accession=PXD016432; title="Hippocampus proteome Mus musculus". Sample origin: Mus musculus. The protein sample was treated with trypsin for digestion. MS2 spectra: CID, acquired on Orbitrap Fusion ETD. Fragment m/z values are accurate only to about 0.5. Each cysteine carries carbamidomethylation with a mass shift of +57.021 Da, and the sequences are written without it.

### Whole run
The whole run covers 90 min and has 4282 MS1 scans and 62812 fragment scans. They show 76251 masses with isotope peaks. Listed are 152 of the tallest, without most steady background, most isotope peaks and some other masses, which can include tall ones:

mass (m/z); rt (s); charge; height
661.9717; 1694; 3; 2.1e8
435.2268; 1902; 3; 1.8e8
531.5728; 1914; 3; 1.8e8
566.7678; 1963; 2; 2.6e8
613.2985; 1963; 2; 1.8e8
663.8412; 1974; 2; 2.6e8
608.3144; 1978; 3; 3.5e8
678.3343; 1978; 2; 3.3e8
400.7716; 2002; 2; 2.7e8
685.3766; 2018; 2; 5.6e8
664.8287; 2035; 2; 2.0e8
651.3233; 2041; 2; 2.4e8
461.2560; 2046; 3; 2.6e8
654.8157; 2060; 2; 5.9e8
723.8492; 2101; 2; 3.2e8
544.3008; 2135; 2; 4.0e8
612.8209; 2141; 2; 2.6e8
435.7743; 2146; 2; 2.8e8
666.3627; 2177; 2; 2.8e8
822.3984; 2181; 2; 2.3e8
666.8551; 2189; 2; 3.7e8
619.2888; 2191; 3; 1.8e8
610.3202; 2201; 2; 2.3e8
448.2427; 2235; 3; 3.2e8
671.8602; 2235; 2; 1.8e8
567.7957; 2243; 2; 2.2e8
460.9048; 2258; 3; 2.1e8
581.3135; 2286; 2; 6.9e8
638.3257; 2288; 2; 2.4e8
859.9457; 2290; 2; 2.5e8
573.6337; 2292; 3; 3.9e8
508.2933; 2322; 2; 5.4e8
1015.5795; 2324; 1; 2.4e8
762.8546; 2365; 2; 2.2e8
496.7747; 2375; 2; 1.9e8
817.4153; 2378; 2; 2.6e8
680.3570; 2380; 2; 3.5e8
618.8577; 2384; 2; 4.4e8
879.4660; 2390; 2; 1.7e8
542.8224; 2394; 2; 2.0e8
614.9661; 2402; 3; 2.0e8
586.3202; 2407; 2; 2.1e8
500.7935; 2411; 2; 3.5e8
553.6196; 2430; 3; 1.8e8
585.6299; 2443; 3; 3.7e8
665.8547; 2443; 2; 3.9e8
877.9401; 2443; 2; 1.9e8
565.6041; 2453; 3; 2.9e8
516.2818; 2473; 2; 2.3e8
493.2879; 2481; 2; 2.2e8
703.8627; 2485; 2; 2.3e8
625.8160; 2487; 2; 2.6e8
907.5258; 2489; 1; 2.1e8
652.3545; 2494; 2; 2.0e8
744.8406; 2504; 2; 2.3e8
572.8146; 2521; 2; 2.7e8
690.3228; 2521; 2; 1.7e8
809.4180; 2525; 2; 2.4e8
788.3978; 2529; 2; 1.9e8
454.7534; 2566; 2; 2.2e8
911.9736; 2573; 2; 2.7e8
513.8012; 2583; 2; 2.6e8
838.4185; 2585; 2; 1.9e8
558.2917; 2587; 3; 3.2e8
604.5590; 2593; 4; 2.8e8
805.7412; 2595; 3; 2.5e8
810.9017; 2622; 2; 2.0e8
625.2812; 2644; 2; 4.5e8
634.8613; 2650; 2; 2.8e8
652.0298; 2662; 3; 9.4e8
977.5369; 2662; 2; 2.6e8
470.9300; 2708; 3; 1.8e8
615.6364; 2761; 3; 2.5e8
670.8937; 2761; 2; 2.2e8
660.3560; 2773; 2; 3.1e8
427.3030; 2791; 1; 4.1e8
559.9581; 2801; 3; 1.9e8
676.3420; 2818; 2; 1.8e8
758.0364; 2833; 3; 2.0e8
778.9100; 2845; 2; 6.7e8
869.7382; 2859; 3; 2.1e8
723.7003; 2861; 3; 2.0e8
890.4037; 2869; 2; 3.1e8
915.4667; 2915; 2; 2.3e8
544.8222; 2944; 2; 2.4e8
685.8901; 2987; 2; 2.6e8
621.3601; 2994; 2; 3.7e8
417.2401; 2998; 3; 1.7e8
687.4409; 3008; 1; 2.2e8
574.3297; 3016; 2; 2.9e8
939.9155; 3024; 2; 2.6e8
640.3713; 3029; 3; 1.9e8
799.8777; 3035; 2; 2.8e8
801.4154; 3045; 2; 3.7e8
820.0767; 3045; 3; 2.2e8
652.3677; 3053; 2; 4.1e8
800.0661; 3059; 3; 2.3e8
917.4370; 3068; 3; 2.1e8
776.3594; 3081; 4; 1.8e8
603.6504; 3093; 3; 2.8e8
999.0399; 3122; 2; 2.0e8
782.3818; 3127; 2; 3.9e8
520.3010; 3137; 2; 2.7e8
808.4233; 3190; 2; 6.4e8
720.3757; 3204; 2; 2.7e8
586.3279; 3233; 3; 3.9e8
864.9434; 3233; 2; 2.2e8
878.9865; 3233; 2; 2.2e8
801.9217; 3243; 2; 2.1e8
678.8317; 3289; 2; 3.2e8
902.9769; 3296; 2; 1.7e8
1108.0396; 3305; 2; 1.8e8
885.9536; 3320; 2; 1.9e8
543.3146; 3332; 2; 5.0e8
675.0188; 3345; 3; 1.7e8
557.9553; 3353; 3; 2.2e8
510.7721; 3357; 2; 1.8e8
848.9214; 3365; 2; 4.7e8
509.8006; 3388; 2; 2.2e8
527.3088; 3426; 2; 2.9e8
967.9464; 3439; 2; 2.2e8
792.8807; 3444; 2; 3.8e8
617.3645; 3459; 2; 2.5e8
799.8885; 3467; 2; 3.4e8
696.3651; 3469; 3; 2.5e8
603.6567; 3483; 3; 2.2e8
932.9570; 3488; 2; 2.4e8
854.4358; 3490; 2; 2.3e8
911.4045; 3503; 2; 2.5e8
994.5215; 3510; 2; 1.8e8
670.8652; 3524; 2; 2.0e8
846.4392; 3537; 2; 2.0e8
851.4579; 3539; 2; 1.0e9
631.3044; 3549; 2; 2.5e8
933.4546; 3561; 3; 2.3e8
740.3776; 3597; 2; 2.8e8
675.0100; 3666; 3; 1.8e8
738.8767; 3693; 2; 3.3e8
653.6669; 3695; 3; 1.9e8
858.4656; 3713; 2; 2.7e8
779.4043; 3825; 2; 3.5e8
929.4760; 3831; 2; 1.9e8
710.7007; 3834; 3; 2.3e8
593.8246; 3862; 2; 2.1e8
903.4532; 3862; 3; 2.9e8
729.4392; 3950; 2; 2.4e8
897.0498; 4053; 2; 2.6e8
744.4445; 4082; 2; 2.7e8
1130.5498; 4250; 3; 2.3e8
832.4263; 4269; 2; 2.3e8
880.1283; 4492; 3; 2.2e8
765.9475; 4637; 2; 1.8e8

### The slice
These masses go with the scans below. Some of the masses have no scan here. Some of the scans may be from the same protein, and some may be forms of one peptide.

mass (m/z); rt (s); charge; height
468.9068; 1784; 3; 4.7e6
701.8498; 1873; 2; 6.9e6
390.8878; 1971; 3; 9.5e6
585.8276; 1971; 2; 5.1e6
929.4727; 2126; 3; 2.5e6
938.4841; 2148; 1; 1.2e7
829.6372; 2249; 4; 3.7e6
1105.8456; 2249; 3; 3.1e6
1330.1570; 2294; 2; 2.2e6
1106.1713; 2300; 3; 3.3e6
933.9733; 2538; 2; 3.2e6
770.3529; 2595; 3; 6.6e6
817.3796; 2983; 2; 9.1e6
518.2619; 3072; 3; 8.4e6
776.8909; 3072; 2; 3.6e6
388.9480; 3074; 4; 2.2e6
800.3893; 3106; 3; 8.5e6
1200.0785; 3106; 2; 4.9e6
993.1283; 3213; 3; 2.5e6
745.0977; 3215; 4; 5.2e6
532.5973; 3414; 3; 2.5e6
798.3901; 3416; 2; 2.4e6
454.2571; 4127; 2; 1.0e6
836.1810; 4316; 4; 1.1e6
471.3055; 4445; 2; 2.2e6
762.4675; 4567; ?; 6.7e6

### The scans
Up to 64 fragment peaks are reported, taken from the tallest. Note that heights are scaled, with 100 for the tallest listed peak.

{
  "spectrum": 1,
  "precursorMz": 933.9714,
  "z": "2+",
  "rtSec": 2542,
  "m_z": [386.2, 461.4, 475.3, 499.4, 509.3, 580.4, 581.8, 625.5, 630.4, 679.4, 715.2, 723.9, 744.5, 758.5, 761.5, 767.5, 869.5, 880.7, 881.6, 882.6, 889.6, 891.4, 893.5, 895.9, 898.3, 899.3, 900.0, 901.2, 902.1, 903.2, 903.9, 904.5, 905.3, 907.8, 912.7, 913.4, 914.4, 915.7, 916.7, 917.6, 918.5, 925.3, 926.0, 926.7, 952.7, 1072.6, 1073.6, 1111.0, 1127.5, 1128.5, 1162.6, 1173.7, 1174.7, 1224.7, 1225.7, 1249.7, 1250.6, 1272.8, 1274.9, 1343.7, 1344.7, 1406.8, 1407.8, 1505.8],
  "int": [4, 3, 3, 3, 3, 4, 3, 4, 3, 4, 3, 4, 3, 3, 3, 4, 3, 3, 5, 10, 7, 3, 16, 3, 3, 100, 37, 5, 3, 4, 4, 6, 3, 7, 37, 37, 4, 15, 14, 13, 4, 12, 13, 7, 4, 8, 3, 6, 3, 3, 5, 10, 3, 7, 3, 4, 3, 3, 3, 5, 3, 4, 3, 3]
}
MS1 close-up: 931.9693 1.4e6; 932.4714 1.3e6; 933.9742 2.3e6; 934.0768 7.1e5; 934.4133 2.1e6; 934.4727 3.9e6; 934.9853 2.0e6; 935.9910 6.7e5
Peak identities:
m/z 925.3: prec-H2O++
m/z 1406.8: b13+
m/z 386.2: b4+
m/z 1127.5: y10+
m/z 1407.8: b13+ isotope
m/z 499.4: b5+
m/z 761.5: y7+
m/z 1505.8: b14+
m/z 1128.5: y10+ isotope
m/z 630.4: y6-NH3+
m/z 461.4: y4+
m/z 898.3: y8+
Rank 1: (carb)-SAALLLQNDHNADVQSK, probability 0.30; alternatively anything else, probability 0.70
From: Ankyrin-2 (Ank2, Q8C8R3), if the peptide is right

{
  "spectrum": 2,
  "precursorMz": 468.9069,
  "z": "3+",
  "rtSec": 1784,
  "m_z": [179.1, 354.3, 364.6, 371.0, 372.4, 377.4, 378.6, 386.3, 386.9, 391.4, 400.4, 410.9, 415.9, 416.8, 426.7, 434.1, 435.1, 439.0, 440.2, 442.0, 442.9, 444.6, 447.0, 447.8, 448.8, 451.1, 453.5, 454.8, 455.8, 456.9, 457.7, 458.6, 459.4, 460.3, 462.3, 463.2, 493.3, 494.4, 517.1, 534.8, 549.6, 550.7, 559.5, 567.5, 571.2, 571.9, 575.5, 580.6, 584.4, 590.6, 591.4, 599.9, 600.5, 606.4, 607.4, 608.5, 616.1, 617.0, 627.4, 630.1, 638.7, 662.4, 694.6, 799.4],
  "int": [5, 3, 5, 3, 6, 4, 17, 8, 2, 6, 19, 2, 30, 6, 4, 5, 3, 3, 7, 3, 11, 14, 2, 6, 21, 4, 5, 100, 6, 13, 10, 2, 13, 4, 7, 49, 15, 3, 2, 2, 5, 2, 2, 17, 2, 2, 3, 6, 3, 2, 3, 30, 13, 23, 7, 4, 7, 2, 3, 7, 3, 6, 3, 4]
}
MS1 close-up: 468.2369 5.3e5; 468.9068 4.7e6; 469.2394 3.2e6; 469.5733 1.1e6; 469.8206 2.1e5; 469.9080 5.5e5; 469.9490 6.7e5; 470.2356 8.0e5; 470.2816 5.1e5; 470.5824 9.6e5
Peak identities:
m/z 463.2: prec-H2O+++
m/z 599.9: y10++
m/z 606.4: y5+
m/z 400.4: b6++ or y10+++
m/z 493.3: y4+
m/z 456.9: b7++
m/z 607.4: y5+ isotope
m/z 662.4: b5+
m/z 179.1: a1+
m/z 799.4: b6+
m/z 494.4: y4+ isotope
Rank 1: (carb)-YTRPTHLSCVK, probability 0.85; alternatively anything else, probability 0.15
From: Microtubule-associated protein 2 (Map2, P20357)

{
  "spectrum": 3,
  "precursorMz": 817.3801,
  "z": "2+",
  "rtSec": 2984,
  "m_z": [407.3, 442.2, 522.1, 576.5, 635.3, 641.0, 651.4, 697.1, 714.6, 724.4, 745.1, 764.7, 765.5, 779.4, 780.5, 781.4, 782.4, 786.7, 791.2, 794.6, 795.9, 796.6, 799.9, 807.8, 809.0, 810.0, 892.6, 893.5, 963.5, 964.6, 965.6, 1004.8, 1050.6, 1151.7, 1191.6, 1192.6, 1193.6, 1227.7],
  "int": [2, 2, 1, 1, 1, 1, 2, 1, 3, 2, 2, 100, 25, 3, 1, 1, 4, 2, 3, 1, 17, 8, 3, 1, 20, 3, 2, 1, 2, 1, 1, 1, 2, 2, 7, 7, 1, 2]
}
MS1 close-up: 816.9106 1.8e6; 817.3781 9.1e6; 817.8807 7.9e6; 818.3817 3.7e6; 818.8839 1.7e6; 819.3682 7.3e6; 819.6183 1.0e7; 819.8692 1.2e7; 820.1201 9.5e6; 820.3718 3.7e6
Peak identities:
m/z 779.4: y6+
m/z 714.6: y12++
m/z 892.6: y7+
m/z 1050.6: y9+
m/z 651.4: y5+
m/z 407.3: y3+
m/z 1227.7: b10+
m/z 780.5: y6+ isotope
m/z 893.5: y7+ isotope
Rank 1: (carb)-YFETSALKEDMTR, probability 0.40; alternatively anything else, probability 0.60
From: Microtubule-associated protein 2 (Map2, P20357), if the peptide is right

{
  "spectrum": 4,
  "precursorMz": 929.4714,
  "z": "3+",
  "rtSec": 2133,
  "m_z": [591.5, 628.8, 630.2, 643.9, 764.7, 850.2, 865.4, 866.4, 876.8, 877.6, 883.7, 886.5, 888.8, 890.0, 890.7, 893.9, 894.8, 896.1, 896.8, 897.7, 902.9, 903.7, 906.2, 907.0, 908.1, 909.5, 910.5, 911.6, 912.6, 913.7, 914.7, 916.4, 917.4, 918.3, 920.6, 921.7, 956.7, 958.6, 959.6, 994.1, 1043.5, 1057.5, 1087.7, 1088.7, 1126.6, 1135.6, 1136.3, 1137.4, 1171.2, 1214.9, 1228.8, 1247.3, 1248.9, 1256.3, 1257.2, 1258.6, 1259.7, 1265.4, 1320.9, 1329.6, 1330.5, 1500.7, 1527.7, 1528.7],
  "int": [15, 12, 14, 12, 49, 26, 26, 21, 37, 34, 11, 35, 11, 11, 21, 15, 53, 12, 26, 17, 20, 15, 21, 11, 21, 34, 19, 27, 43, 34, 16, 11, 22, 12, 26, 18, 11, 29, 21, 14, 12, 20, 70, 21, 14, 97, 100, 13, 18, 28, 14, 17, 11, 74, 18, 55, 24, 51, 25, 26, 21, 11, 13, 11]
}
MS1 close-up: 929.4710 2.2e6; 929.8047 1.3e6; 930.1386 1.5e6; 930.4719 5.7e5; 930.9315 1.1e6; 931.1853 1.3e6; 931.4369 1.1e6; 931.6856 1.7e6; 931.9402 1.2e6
Peak identities:
m/z 1135.6: y20++
m/z 1256.3: b23++
m/z 1265.4: y23++
m/z 958.6: y8+
m/z 1214.9: y22++
m/z 865.4: y15++
m/z 1329.6: y24++
m/z 1320.9: b24++ or y24-H2O++
m/z 906.2: b17-H2O++
m/z 959.6: y8+ isotope
m/z 1057.5: b10+
m/z 1171.2: y21++
m/z 1247.3: b23-H2O++
m/z 1126.6: a11+ or y20-H2O++
m/z 994.1: y17++
m/z 1043.5: y18++
m/z 628.8: b12++
Rank 1: KETSAPSVQEPTLTETEPQTKLDEK, probability 0.99
From: Microtubule-associated protein 2 (Map2, P20357)

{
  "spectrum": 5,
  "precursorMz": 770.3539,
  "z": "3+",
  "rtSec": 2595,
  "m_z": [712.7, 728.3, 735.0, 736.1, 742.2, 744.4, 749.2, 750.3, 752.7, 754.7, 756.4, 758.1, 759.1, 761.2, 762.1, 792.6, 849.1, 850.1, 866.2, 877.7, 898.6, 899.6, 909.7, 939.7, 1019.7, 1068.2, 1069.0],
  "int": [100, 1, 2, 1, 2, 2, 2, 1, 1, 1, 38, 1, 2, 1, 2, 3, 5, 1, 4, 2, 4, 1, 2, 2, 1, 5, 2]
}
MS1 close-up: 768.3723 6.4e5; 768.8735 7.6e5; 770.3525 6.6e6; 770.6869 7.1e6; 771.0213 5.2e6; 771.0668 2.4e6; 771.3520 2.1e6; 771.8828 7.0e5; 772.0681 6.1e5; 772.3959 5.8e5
Peak identities:
m/z 712.7: y18+++
m/z 1068.2: y18++
m/z 866.2: y15++
m/z 939.7: y16++
Rank 1: (carb)-MPCFPIESKEEEDKAEQAK, probability 0.35; alternatively anything else, probability 0.65
From: Microtubule-associated protein 2 (Map2, P20357), if the peptide is right

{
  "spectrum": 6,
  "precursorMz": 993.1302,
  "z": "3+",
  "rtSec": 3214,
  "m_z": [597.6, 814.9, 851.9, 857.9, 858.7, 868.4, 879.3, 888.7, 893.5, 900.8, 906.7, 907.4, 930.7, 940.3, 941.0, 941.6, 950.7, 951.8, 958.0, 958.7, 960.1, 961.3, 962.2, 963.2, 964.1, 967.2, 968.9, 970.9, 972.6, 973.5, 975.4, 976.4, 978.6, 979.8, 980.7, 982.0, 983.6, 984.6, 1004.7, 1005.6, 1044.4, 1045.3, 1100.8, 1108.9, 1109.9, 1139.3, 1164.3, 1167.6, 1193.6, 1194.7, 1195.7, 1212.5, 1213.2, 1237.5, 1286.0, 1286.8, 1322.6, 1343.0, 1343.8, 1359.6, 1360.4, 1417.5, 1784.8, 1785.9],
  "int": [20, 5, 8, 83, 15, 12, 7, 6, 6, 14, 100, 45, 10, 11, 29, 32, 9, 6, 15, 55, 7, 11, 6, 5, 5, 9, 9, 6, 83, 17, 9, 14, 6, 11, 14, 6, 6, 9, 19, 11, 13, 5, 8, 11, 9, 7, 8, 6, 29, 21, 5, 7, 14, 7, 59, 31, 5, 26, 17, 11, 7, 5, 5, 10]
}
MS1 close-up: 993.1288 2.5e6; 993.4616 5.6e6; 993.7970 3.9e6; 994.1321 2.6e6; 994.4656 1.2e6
Peak identities:
m/z 906.7: y16++ or y23+++
m/z 857.9: y15++
m/z 1286.0: y22++
m/z 941.6: b16++
m/z 1193.6: y10+
m/z 1343.0: b23++
m/z 1194.7: y10+ isotope
m/z 597.6: y10++
m/z 1044.4: y18++
m/z 868.4: y7+
m/z 1359.6: y23++
m/z 1108.9: y19++
m/z 979.8: y17++
m/z 1212.5: b21++
m/z 970.9: y17-H2O++
m/z 983.6: y8+
m/z 1322.6: y11+
m/z 1784.8: b15+
Rank 1: MEFPEQEKFPSSFAEPLDKGEMEFK, probability 0.99
From: Microtubule-associated protein 2 (Map2, P20357)

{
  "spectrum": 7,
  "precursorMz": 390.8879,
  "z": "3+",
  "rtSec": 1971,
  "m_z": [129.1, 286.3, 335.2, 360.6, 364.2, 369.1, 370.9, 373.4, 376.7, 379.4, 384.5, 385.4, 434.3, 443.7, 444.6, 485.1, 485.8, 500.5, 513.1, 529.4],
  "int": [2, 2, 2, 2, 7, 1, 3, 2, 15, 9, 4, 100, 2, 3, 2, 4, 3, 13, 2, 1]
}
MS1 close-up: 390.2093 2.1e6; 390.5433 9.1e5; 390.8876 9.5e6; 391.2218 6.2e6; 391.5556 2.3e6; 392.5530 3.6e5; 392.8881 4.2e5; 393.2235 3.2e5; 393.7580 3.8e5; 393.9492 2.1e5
Peak identities:
m/z 500.5: y9++
m/z 443.7: y8++
Rank 1: (carb)-KIDLSHVTSK, probability 0.85; alternatively anything else, probability 0.15
From: Microtubule-associated protein 2 (Map2, P20357)

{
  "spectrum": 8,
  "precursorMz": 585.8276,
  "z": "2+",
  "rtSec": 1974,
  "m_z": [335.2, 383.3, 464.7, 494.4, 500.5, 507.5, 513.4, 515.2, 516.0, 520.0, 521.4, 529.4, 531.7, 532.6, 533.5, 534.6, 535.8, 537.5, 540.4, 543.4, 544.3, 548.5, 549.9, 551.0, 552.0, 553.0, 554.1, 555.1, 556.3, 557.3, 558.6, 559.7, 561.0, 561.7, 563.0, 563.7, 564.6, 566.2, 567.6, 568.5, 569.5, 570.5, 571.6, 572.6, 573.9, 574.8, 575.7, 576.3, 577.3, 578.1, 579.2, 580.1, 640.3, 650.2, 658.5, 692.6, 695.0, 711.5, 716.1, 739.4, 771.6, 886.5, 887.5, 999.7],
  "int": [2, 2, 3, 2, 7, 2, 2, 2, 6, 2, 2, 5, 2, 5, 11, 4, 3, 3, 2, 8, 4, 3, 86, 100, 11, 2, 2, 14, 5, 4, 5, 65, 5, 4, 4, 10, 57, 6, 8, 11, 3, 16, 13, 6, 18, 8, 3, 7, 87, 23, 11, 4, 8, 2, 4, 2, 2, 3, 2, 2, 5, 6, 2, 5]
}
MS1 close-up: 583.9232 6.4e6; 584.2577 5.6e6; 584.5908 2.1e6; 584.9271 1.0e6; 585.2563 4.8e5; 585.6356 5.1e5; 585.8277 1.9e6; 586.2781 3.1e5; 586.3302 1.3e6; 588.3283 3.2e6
Peak identities:
m/z 640.3: y6-H2O+
m/z 886.5: y8+
m/z 999.7: y9+
m/z 658.5: y6+
m/z 887.5: y8+ isotope
m/z 335.2: y3+
m/z 513.4: b4+
m/z 383.3: b3-NH3+
Rank 1: K(carb)IDLSHVTSK, probability 0.25; alternatively (carb)-KIDLSHVTSK, probability 0.15; alternatively anything else, probability 0.60
From: Microtubule-associated protein 2 (Map2, P20357), if the peptide is right

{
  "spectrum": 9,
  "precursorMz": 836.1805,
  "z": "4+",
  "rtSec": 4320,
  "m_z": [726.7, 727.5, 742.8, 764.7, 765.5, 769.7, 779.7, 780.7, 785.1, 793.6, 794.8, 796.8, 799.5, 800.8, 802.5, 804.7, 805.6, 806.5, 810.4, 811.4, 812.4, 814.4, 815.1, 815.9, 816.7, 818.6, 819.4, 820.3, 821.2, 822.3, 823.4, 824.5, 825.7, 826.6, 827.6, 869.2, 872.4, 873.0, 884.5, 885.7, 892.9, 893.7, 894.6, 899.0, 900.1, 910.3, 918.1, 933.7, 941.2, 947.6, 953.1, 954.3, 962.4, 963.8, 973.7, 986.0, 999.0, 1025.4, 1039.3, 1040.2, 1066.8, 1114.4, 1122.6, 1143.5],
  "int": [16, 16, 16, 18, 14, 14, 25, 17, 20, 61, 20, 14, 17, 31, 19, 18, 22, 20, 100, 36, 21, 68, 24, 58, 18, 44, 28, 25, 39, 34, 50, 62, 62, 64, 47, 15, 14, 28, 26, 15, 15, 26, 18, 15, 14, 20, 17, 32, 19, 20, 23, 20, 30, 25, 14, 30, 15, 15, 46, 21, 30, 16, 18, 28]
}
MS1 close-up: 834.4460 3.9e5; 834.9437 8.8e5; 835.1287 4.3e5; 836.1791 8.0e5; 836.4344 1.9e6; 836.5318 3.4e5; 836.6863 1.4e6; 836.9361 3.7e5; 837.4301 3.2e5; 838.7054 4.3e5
Peak identities: no ion series assigned
Rank 1: no peptide assigned

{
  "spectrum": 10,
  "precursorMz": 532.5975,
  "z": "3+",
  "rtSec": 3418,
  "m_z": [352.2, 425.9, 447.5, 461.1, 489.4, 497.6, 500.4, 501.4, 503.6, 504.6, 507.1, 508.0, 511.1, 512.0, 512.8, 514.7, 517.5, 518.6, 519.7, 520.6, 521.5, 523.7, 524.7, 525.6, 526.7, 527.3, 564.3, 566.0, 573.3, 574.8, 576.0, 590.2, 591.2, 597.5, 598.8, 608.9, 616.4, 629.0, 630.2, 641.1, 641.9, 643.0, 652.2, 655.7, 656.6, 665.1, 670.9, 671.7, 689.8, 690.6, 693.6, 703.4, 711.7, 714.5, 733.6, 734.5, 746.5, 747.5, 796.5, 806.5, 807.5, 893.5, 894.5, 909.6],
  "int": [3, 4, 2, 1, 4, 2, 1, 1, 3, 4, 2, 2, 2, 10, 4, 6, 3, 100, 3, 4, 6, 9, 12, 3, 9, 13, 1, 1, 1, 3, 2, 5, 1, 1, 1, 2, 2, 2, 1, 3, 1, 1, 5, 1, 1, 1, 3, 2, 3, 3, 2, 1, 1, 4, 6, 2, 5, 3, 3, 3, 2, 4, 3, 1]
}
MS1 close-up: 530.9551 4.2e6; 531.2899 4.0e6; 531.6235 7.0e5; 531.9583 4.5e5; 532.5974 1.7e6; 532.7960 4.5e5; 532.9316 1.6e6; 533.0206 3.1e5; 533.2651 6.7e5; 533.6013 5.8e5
Peak identities:
m/z 512.0: y4+
m/z 526.7: prec-H2O+++
m/z 733.6: y12++
m/z 746.5: y6+
m/z 590.2: b5+
m/z 512.8: y4+ isotope
m/z 893.5: y7+
m/z 425.9: b7++
m/z 747.5: y6+ isotope
m/z 894.5: y7+ isotope
m/z 352.2: b6++
m/z 591.2: b5+ isotope
Rank 1: (carb)-SGQHHIFSFFAFK, probability 0.85; alternatively anything else, probability 0.15
From: Ankyrin-2 (Ank2, Q8C8R3)

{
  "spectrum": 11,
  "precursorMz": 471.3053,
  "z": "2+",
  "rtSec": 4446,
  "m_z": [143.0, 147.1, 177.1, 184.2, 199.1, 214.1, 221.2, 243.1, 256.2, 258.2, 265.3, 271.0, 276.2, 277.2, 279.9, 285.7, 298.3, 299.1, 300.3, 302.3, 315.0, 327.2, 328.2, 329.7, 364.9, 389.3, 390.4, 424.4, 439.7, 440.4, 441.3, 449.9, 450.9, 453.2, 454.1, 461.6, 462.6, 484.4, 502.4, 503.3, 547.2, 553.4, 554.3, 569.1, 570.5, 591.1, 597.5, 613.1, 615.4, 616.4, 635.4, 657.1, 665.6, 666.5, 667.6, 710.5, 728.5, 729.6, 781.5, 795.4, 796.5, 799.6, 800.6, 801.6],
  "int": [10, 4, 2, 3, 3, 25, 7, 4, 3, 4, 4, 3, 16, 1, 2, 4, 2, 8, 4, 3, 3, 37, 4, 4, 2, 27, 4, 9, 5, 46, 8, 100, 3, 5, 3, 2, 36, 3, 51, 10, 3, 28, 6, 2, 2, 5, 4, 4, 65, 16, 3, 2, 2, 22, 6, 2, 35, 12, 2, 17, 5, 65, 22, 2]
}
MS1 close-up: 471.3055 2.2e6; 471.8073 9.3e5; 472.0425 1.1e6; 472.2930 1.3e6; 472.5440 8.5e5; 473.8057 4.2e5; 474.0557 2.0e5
Peak identities:
m/z 799.6: y7+
m/z 615.4: y5+
m/z 502.4: y4+
m/z 440.4: b4+
m/z 327.2: b3+
m/z 462.6: prec-H2O++
m/z 728.5: y6+
m/z 553.4: b5+
m/z 389.3: y3+
m/z 214.1: b2+
m/z 800.6: y7+ isotope
m/z 666.5: b6+
m/z 795.4: b7+
m/z 616.4: y5+ isotope
m/z 276.2: y2+
m/z 729.6: y6+ isotope
m/z 503.3: y4+ isotope
m/z 143.0: b1+
m/z 441.3: b4+ isotope
m/z 554.3: b5+ isotope
m/z 667.6: b6+ isotope
m/z 796.5: b7+ isotope
m/z 258.2: y2-H2O+
m/z 147.1: y1+
m/z 597.5: y5-H2O+
m/z 390.4: y3+ isotope
m/z 484.4: y4-H2O+
m/z 781.5: y7-H2O+
m/z 710.5: y6-H2O+
Rank 1: (carb)-VALLLLEK, probability 0.90
From: Ankyrin-2 (Ank2, Q8C8R3) (or a close relative)

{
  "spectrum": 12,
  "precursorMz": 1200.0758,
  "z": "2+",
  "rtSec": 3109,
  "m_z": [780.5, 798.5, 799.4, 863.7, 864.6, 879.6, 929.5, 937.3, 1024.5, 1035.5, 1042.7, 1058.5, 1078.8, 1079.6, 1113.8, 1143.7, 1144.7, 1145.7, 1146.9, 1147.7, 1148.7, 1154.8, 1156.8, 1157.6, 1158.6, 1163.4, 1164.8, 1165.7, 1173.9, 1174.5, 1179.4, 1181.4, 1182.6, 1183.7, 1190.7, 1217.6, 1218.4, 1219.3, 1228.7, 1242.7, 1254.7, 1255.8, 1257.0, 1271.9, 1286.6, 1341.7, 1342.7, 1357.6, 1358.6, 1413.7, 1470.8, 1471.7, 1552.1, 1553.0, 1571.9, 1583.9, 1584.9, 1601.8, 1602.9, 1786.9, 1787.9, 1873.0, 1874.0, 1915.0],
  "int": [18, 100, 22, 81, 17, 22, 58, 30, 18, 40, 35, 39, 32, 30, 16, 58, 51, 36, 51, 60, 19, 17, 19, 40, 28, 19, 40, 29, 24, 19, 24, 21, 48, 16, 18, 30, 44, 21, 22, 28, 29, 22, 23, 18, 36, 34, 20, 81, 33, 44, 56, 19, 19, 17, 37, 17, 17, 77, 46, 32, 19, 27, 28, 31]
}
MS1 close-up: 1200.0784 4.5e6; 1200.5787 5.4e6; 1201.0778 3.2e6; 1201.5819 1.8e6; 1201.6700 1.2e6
Peak identities:
m/z 798.5: y6+
m/z 1357.6: y11+
m/z 1601.8: b16+
m/z 929.5: y7+ or b10+
m/z 1470.8: y12+
m/z 1602.9: b16+ isotope
m/z 1157.6: y9+
m/z 1058.5: y8+
m/z 1571.9: y13+
m/z 1286.6: y10+
m/z 1042.7: b11+
m/z 1341.7: b14+
m/z 1358.6: y11+ isotope
m/z 1786.9: y16+
m/z 1915.0: y18+
m/z 1242.7: b13+
m/z 1158.6: y9+ isotope
m/z 799.4: y6+ isotope
m/z 1342.7: b14+ isotope
m/z 1787.9: y16+ isotope
m/z 1471.7: y12+ isotope
m/z 1024.5: b11-H2O+
m/z 780.5: y6-H2O+
m/z 1583.9: b16-H2O+
m/z 1584.9: b16-H2O+ isotope
m/z 1113.8: b12+
Rank 1: NKLEGAGSATIAEVEMPFYEDK, probability 0.99
From: Microtubule-associated protein 2 (Map2, P20357)

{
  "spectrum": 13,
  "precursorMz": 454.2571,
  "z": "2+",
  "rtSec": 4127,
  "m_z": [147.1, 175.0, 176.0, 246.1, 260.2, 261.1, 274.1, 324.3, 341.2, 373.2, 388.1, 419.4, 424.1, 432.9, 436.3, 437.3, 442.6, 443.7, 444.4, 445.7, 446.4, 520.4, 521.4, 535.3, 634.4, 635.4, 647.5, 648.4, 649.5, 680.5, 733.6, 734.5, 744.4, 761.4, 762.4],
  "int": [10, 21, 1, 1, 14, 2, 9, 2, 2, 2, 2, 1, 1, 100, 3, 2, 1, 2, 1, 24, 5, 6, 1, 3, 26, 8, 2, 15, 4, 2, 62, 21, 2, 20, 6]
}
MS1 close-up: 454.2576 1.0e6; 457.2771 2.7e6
Peak identities:
m/z 733.6: y6+
m/z 634.4: y5+
m/z 175.0: b1+
m/z 734.5: y6+ isotope
m/z 761.4: b6+
m/z 648.4: b5+
m/z 260.2: y2+
m/z 147.1: y1+ or a1+
m/z 274.1: b2+
m/z 635.4: y5+ isotope
m/z 762.4: b6+ isotope
m/z 520.4: y4+
m/z 649.5: b5+ isotope
m/z 535.3: b4+
m/z 744.4: b6-NH3+
m/z 373.2: y3+
m/z 521.4: y4+ isotope
Rank 1: (carb)-MVNFLLK, probability 0.90
From: Ankyrin-2 (Ank2, Q8C8R3)

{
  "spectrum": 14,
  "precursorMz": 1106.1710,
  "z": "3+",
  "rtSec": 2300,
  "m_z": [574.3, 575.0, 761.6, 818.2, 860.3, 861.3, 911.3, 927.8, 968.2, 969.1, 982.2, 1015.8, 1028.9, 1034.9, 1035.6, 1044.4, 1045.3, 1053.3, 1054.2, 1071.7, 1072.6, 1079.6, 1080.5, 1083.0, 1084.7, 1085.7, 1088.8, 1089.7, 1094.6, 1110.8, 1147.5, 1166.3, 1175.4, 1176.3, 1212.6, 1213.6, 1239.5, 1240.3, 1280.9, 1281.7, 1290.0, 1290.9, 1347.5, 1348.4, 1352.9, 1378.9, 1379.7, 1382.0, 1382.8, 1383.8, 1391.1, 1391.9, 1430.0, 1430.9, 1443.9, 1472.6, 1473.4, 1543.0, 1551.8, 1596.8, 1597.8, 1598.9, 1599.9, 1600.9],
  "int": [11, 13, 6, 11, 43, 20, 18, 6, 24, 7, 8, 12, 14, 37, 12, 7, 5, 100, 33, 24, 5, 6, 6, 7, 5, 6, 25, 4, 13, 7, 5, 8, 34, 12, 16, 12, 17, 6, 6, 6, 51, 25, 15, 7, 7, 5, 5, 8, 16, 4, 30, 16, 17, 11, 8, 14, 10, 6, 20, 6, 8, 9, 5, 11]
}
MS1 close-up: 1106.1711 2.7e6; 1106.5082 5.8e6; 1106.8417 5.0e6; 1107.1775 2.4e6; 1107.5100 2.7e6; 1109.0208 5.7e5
Peak identities:
m/z 1053.3: y20++
m/z 1290.0: y24++
m/z 860.3: y24+++
m/z 1034.9: y29+++
m/z 1175.4: y22++
m/z 1391.1: y26++
m/z 968.2: y18++
m/z 911.3: y17++
m/z 1239.5: y23++
m/z 1382.8: b13+
m/z 1212.6: b11+
m/z 1347.5: y25++
m/z 1472.6: y27++
m/z 1213.6: b11+ isotope
m/z 1015.8: y28+++ or y19-H2O++
m/z 818.2: y15++
m/z 574.3: y10++
m/z 1166.3: y22-H2O++
m/z 1110.8: y21++
m/z 1079.6: b10-H2O+
m/z 927.8: y26+++
m/z 1085.7: b21++
m/z 1147.5: y10+
m/z 1378.9: b26++
m/z 1383.8: b13+ isotope
Rank 1: SQGTYSDTKEN(deam)GINGELTSADRETAEEVSAR, probability 0.65; alternatively SQGTYSDTKENGIN(deam)GELTSADRETAEEVSAR, probability 0.20; alternatively anything else, probability 0.15
From: Microtubule-associated protein 2 (Map2, P20357), if the peptide is right

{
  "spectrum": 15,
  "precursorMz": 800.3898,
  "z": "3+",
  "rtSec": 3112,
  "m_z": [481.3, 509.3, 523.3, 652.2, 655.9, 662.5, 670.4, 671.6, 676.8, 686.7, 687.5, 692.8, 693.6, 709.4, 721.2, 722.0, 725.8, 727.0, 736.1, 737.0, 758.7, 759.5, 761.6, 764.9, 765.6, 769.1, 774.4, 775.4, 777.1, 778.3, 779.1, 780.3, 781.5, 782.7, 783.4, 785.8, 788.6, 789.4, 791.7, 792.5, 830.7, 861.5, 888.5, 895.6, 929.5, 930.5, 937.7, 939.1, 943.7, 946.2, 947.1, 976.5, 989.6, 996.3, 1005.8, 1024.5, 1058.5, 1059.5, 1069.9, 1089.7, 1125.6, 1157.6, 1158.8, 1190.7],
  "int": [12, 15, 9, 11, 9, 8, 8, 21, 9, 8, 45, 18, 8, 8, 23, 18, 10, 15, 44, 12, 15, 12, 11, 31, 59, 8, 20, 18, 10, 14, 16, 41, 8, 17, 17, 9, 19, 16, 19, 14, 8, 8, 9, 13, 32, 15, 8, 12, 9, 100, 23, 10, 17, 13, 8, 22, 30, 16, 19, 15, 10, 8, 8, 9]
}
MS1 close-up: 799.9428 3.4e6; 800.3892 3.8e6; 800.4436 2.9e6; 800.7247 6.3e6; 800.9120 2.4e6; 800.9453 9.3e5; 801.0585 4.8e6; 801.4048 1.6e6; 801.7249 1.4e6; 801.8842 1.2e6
Peak identities:
m/z 736.1: y12++ or b15++
m/z 1058.5: y8+
m/z 671.6: b14++
m/z 1059.5: y8+ isotope
m/z 670.4: b7+
m/z 1157.6: y9+
m/z 781.5: y6-NH3+
Rank 1: NKLEGAGSATIAEVEMPFYEDK, probability 0.90
From: Microtubule-associated protein 2 (Map2, P20357)

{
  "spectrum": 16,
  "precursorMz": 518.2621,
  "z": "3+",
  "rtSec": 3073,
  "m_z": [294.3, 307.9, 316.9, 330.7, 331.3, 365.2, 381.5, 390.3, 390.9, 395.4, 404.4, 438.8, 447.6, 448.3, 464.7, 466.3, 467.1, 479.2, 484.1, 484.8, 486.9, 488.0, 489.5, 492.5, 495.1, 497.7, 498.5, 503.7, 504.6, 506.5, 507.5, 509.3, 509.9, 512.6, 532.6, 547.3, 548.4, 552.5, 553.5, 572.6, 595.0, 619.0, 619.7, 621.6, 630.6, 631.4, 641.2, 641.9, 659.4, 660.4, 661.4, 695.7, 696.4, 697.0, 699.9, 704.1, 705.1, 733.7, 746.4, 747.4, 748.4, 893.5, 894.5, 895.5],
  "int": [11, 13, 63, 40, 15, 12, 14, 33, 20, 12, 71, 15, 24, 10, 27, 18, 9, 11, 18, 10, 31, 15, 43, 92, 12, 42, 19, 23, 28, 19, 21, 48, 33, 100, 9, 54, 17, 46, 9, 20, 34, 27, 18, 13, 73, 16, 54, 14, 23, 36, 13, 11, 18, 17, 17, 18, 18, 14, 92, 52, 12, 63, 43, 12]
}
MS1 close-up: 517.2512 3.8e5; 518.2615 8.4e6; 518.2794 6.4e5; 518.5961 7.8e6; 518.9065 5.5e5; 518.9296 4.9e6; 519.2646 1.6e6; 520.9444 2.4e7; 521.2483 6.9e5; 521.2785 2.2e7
Against scan 10, this peptide measures about 43.01 Da lighter. Shared peaks include scan 10's y6+, y7+ and y12++. Moved by the same mass, divided by the ion's charge: that scan's b5+ to 547.3, b6++ to 330.7, b7++ to 404.4.
Peak identities:
m/z 746.4: y6+
m/z 630.6: b11++
m/z 404.4: b7++
m/z 893.5: y7+
m/z 641.2: y10++
m/z 547.3: b5+
m/z 747.4: y6+ isotope
m/z 489.5: y12+++
m/z 330.7: b6++
m/z 660.4: b6+
m/z 595.0: b10++
m/z 447.6: y7++ or b8++
m/z 659.4: y5+
m/z 572.6: y9++
m/z 704.1: b12++
m/z 548.4: b5+ isotope
m/z 733.7: y12++
m/z 661.4: b6+ isotope
m/z 365.2: y3+
m/z 294.3: y2+
Rank 1: SGQHHIFSFFAFK, probability 0.99
From: Ankyrin-2 (Ank2, Q8C8R3)

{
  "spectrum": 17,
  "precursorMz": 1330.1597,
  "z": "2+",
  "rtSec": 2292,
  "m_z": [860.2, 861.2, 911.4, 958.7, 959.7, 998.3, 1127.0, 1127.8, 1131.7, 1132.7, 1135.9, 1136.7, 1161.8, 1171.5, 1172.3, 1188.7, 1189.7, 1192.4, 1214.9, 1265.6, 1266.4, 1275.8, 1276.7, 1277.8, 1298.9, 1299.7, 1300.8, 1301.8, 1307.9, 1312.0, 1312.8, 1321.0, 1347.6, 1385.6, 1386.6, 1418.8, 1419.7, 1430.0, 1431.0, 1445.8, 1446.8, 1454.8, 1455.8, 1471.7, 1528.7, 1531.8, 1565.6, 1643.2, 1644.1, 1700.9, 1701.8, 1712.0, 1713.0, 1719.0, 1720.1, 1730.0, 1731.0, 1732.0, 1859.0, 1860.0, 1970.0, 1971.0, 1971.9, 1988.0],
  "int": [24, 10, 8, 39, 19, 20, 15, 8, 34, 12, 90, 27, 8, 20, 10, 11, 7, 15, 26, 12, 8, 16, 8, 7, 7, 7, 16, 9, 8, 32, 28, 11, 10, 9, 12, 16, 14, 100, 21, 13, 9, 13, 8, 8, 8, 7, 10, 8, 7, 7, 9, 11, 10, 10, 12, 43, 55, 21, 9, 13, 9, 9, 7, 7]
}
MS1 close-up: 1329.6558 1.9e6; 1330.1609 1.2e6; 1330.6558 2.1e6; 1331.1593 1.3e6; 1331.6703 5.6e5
Peak identities:
m/z 1135.9: y20++
m/z 1731.0: y15+ isotope
m/z 1730.0: y15+
m/z 958.7: y8+
m/z 1214.9: y22++
m/z 1171.5: y21++ or y10-NH3+
m/z 959.7: y8+ isotope
m/z 1418.8: y12+
m/z 1419.7: y12+ isotope
m/z 1188.7: y10+
m/z 1321.0: prec-H2O++
m/z 1712.0: y15-H2O+
m/z 1713.0: y15-H2O+ isotope
m/z 1859.0: y16+
m/z 1970.0: y17-NH3+
m/z 1701.8: b16+ isotope
m/z 1971.0: y17-NH3+ isotope
m/z 911.4: b9-H2O+
m/z 1189.7: y10+ isotope
m/z 1531.8: y13+
m/z 1700.9: b16+
Rank 1: ETSAPSVQEPTLTETEPQTKLDEK at M+1, probability 0.75; alternatively ETSAPSVQ(deam)EPTLTETEPQTKLDEK, probability 0.20
From: Microtubule-associated protein 2 (Map2, P20357)

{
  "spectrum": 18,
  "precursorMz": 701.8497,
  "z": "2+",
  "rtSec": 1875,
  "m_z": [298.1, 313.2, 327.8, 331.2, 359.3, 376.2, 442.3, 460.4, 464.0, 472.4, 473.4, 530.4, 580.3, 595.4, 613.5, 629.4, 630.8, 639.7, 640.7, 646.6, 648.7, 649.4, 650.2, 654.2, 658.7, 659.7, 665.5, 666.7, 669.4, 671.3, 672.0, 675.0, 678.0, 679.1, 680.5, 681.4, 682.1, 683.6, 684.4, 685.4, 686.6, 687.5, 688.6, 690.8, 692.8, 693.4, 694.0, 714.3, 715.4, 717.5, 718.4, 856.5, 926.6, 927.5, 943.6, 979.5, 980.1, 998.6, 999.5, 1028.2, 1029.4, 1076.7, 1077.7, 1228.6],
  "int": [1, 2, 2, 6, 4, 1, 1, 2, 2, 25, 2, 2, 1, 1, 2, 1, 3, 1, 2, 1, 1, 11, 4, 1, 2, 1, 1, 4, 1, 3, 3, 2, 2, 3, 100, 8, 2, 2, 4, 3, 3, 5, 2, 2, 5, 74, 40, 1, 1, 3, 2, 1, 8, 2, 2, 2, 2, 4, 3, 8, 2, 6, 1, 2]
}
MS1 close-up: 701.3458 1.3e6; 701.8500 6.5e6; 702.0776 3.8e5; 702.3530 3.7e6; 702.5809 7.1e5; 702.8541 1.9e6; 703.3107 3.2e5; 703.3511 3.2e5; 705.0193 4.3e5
Peak identities:
m/z 472.4: y8++
m/z 359.3: y6++
m/z 630.8: y11++
m/z 717.5: y6+
m/z 530.4: y4-NH3+
Rank 1: (carb)-VTSEPEAVSERR, probability 0.85; alternatively anything else, probability 0.15
From: Microtubule-associated protein 2 (Map2, P20357)

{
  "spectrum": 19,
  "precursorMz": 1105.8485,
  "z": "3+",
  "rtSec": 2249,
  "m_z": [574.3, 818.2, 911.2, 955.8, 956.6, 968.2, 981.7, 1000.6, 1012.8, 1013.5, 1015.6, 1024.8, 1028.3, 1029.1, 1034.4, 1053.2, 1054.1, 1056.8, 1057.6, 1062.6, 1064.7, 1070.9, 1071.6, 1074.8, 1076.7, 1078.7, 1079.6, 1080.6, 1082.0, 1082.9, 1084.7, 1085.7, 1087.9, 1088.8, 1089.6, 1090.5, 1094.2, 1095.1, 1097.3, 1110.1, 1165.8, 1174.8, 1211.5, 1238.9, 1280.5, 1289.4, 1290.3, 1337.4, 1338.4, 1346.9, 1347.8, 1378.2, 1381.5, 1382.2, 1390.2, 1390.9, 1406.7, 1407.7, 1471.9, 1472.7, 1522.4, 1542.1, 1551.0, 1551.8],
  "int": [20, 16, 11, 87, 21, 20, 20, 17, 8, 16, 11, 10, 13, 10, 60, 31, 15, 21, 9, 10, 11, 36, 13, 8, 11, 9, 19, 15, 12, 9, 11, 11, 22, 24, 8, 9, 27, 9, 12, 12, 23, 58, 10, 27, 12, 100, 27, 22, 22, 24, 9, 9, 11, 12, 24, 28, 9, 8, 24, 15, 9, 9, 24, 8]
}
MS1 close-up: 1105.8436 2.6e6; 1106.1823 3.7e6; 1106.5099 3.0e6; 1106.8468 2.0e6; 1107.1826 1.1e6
Peak identities:
m/z 1289.4: y24++
m/z 1034.4: y29+++
m/z 1174.8: y22++
m/z 1053.2: y20++
m/z 1238.9: y23++
m/z 1390.2: y26++
m/z 1551.0: y29++
m/z 1346.9: y25++
m/z 1471.9: y27++
m/z 968.2: y18++
m/z 981.7: y27+++
m/z 574.3: y10++
m/z 818.2: y15++
m/z 1110.1: y21++
m/z 1097.3: b10+
m/z 1381.5: b13+
m/z 911.2: y17++
m/z 1024.8: y19++
m/z 1211.5: b11+
m/z 1378.2: b26++
m/z 1522.4: y28++
Rank 1: SQGTYSDTKENGINGELTSADRETAEEVSAR, probability 0.99
From: Microtubule-associated protein 2 (Map2, P20357)

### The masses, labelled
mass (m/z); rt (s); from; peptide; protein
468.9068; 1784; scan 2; (carb)-YTRPTHLSCVK; Map2
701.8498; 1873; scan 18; (carb)-VTSEPEAVSERR; Map2
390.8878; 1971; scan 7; (carb)-KIDLSHVTSK; Map2
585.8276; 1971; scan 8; K(carb)IDLSHVTSK (only a guess); Map2, if the peptide is right
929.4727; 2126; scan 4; KETSAPSVQEPTLTETEPQTKLDEK; Map2
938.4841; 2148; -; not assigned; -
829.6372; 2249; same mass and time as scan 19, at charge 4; SQGTYSDTKENGINGELTSADRETAEEVSAR; Map2
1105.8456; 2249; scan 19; SQGTYSDTKENGINGELTSADRETAEEVSAR; Map2
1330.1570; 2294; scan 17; ETSAPSVQEPTLTETEPQTKLDEK at M+1 (uncertain); Map2
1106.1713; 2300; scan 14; SQGTYSDTKEN(deam)GINGELTSADRETAEEVSAR (uncertain); Map2, if the peptide is right
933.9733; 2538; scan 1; (carb)-SAALLLQNDHNADVQSK (only a guess); Ank2, if the peptide is right
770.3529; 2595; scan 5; (carb)-MPCFPIESKEEEDKAEQAK (only a guess); Map2, if the peptide is right
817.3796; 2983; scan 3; (carb)-YFETSALKEDMTR (only a guess); Map2, if the peptide is right
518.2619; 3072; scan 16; SGQHHIFSFFAFK; Ank2
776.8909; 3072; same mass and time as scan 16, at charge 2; SGQHHIFSFFAFK; Ank2
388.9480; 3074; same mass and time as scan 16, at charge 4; SGQHHIFSFFAFK; Ank2
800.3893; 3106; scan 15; NKLEGAGSATIAEVEMPFYEDK; Map2
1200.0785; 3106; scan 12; NKLEGAGSATIAEVEMPFYEDK; Map2
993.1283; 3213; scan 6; MEFPEQEKFPSSFAEPLDKGEMEFK; Map2
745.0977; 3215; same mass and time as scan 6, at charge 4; MEFPEQEKFPSSFAEPLDKGEMEFK; Map2
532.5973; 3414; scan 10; (carb)-SGQHHIFSFFAFK; Ank2
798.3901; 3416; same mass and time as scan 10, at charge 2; (carb)-SGQHHIFSFFAFK; Ank2
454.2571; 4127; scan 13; (carb)-MVNFLLK; Ank2
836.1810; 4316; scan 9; not assigned; -
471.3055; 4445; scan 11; (carb)-VALLLLEK; Ank2 (or a close relative)
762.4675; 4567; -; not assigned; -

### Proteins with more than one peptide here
- Scans 2, 4, 6, 7, 12, 15, 17, 18 and 19: 8 peptides of Microtubule-associated protein 2 (Map2, P20357). These scans cover residues 63-93, 159-183, 419-443, 518-529, 543-564, 1498-1508 and 1699-1708 of its 1828 residues. Scans 3, 5, 8 and 14 may belong here too.
- Scans 10, 11, 13 and 16: 3 peptides of Ankyrin-2 (Ank2, Q8C8R3). These scans cover residues 611-618, 743-749 and 1362-1374 of its 3898 residues. 1 of the peptides could also come from a close relative. Scan 1 may belong here too.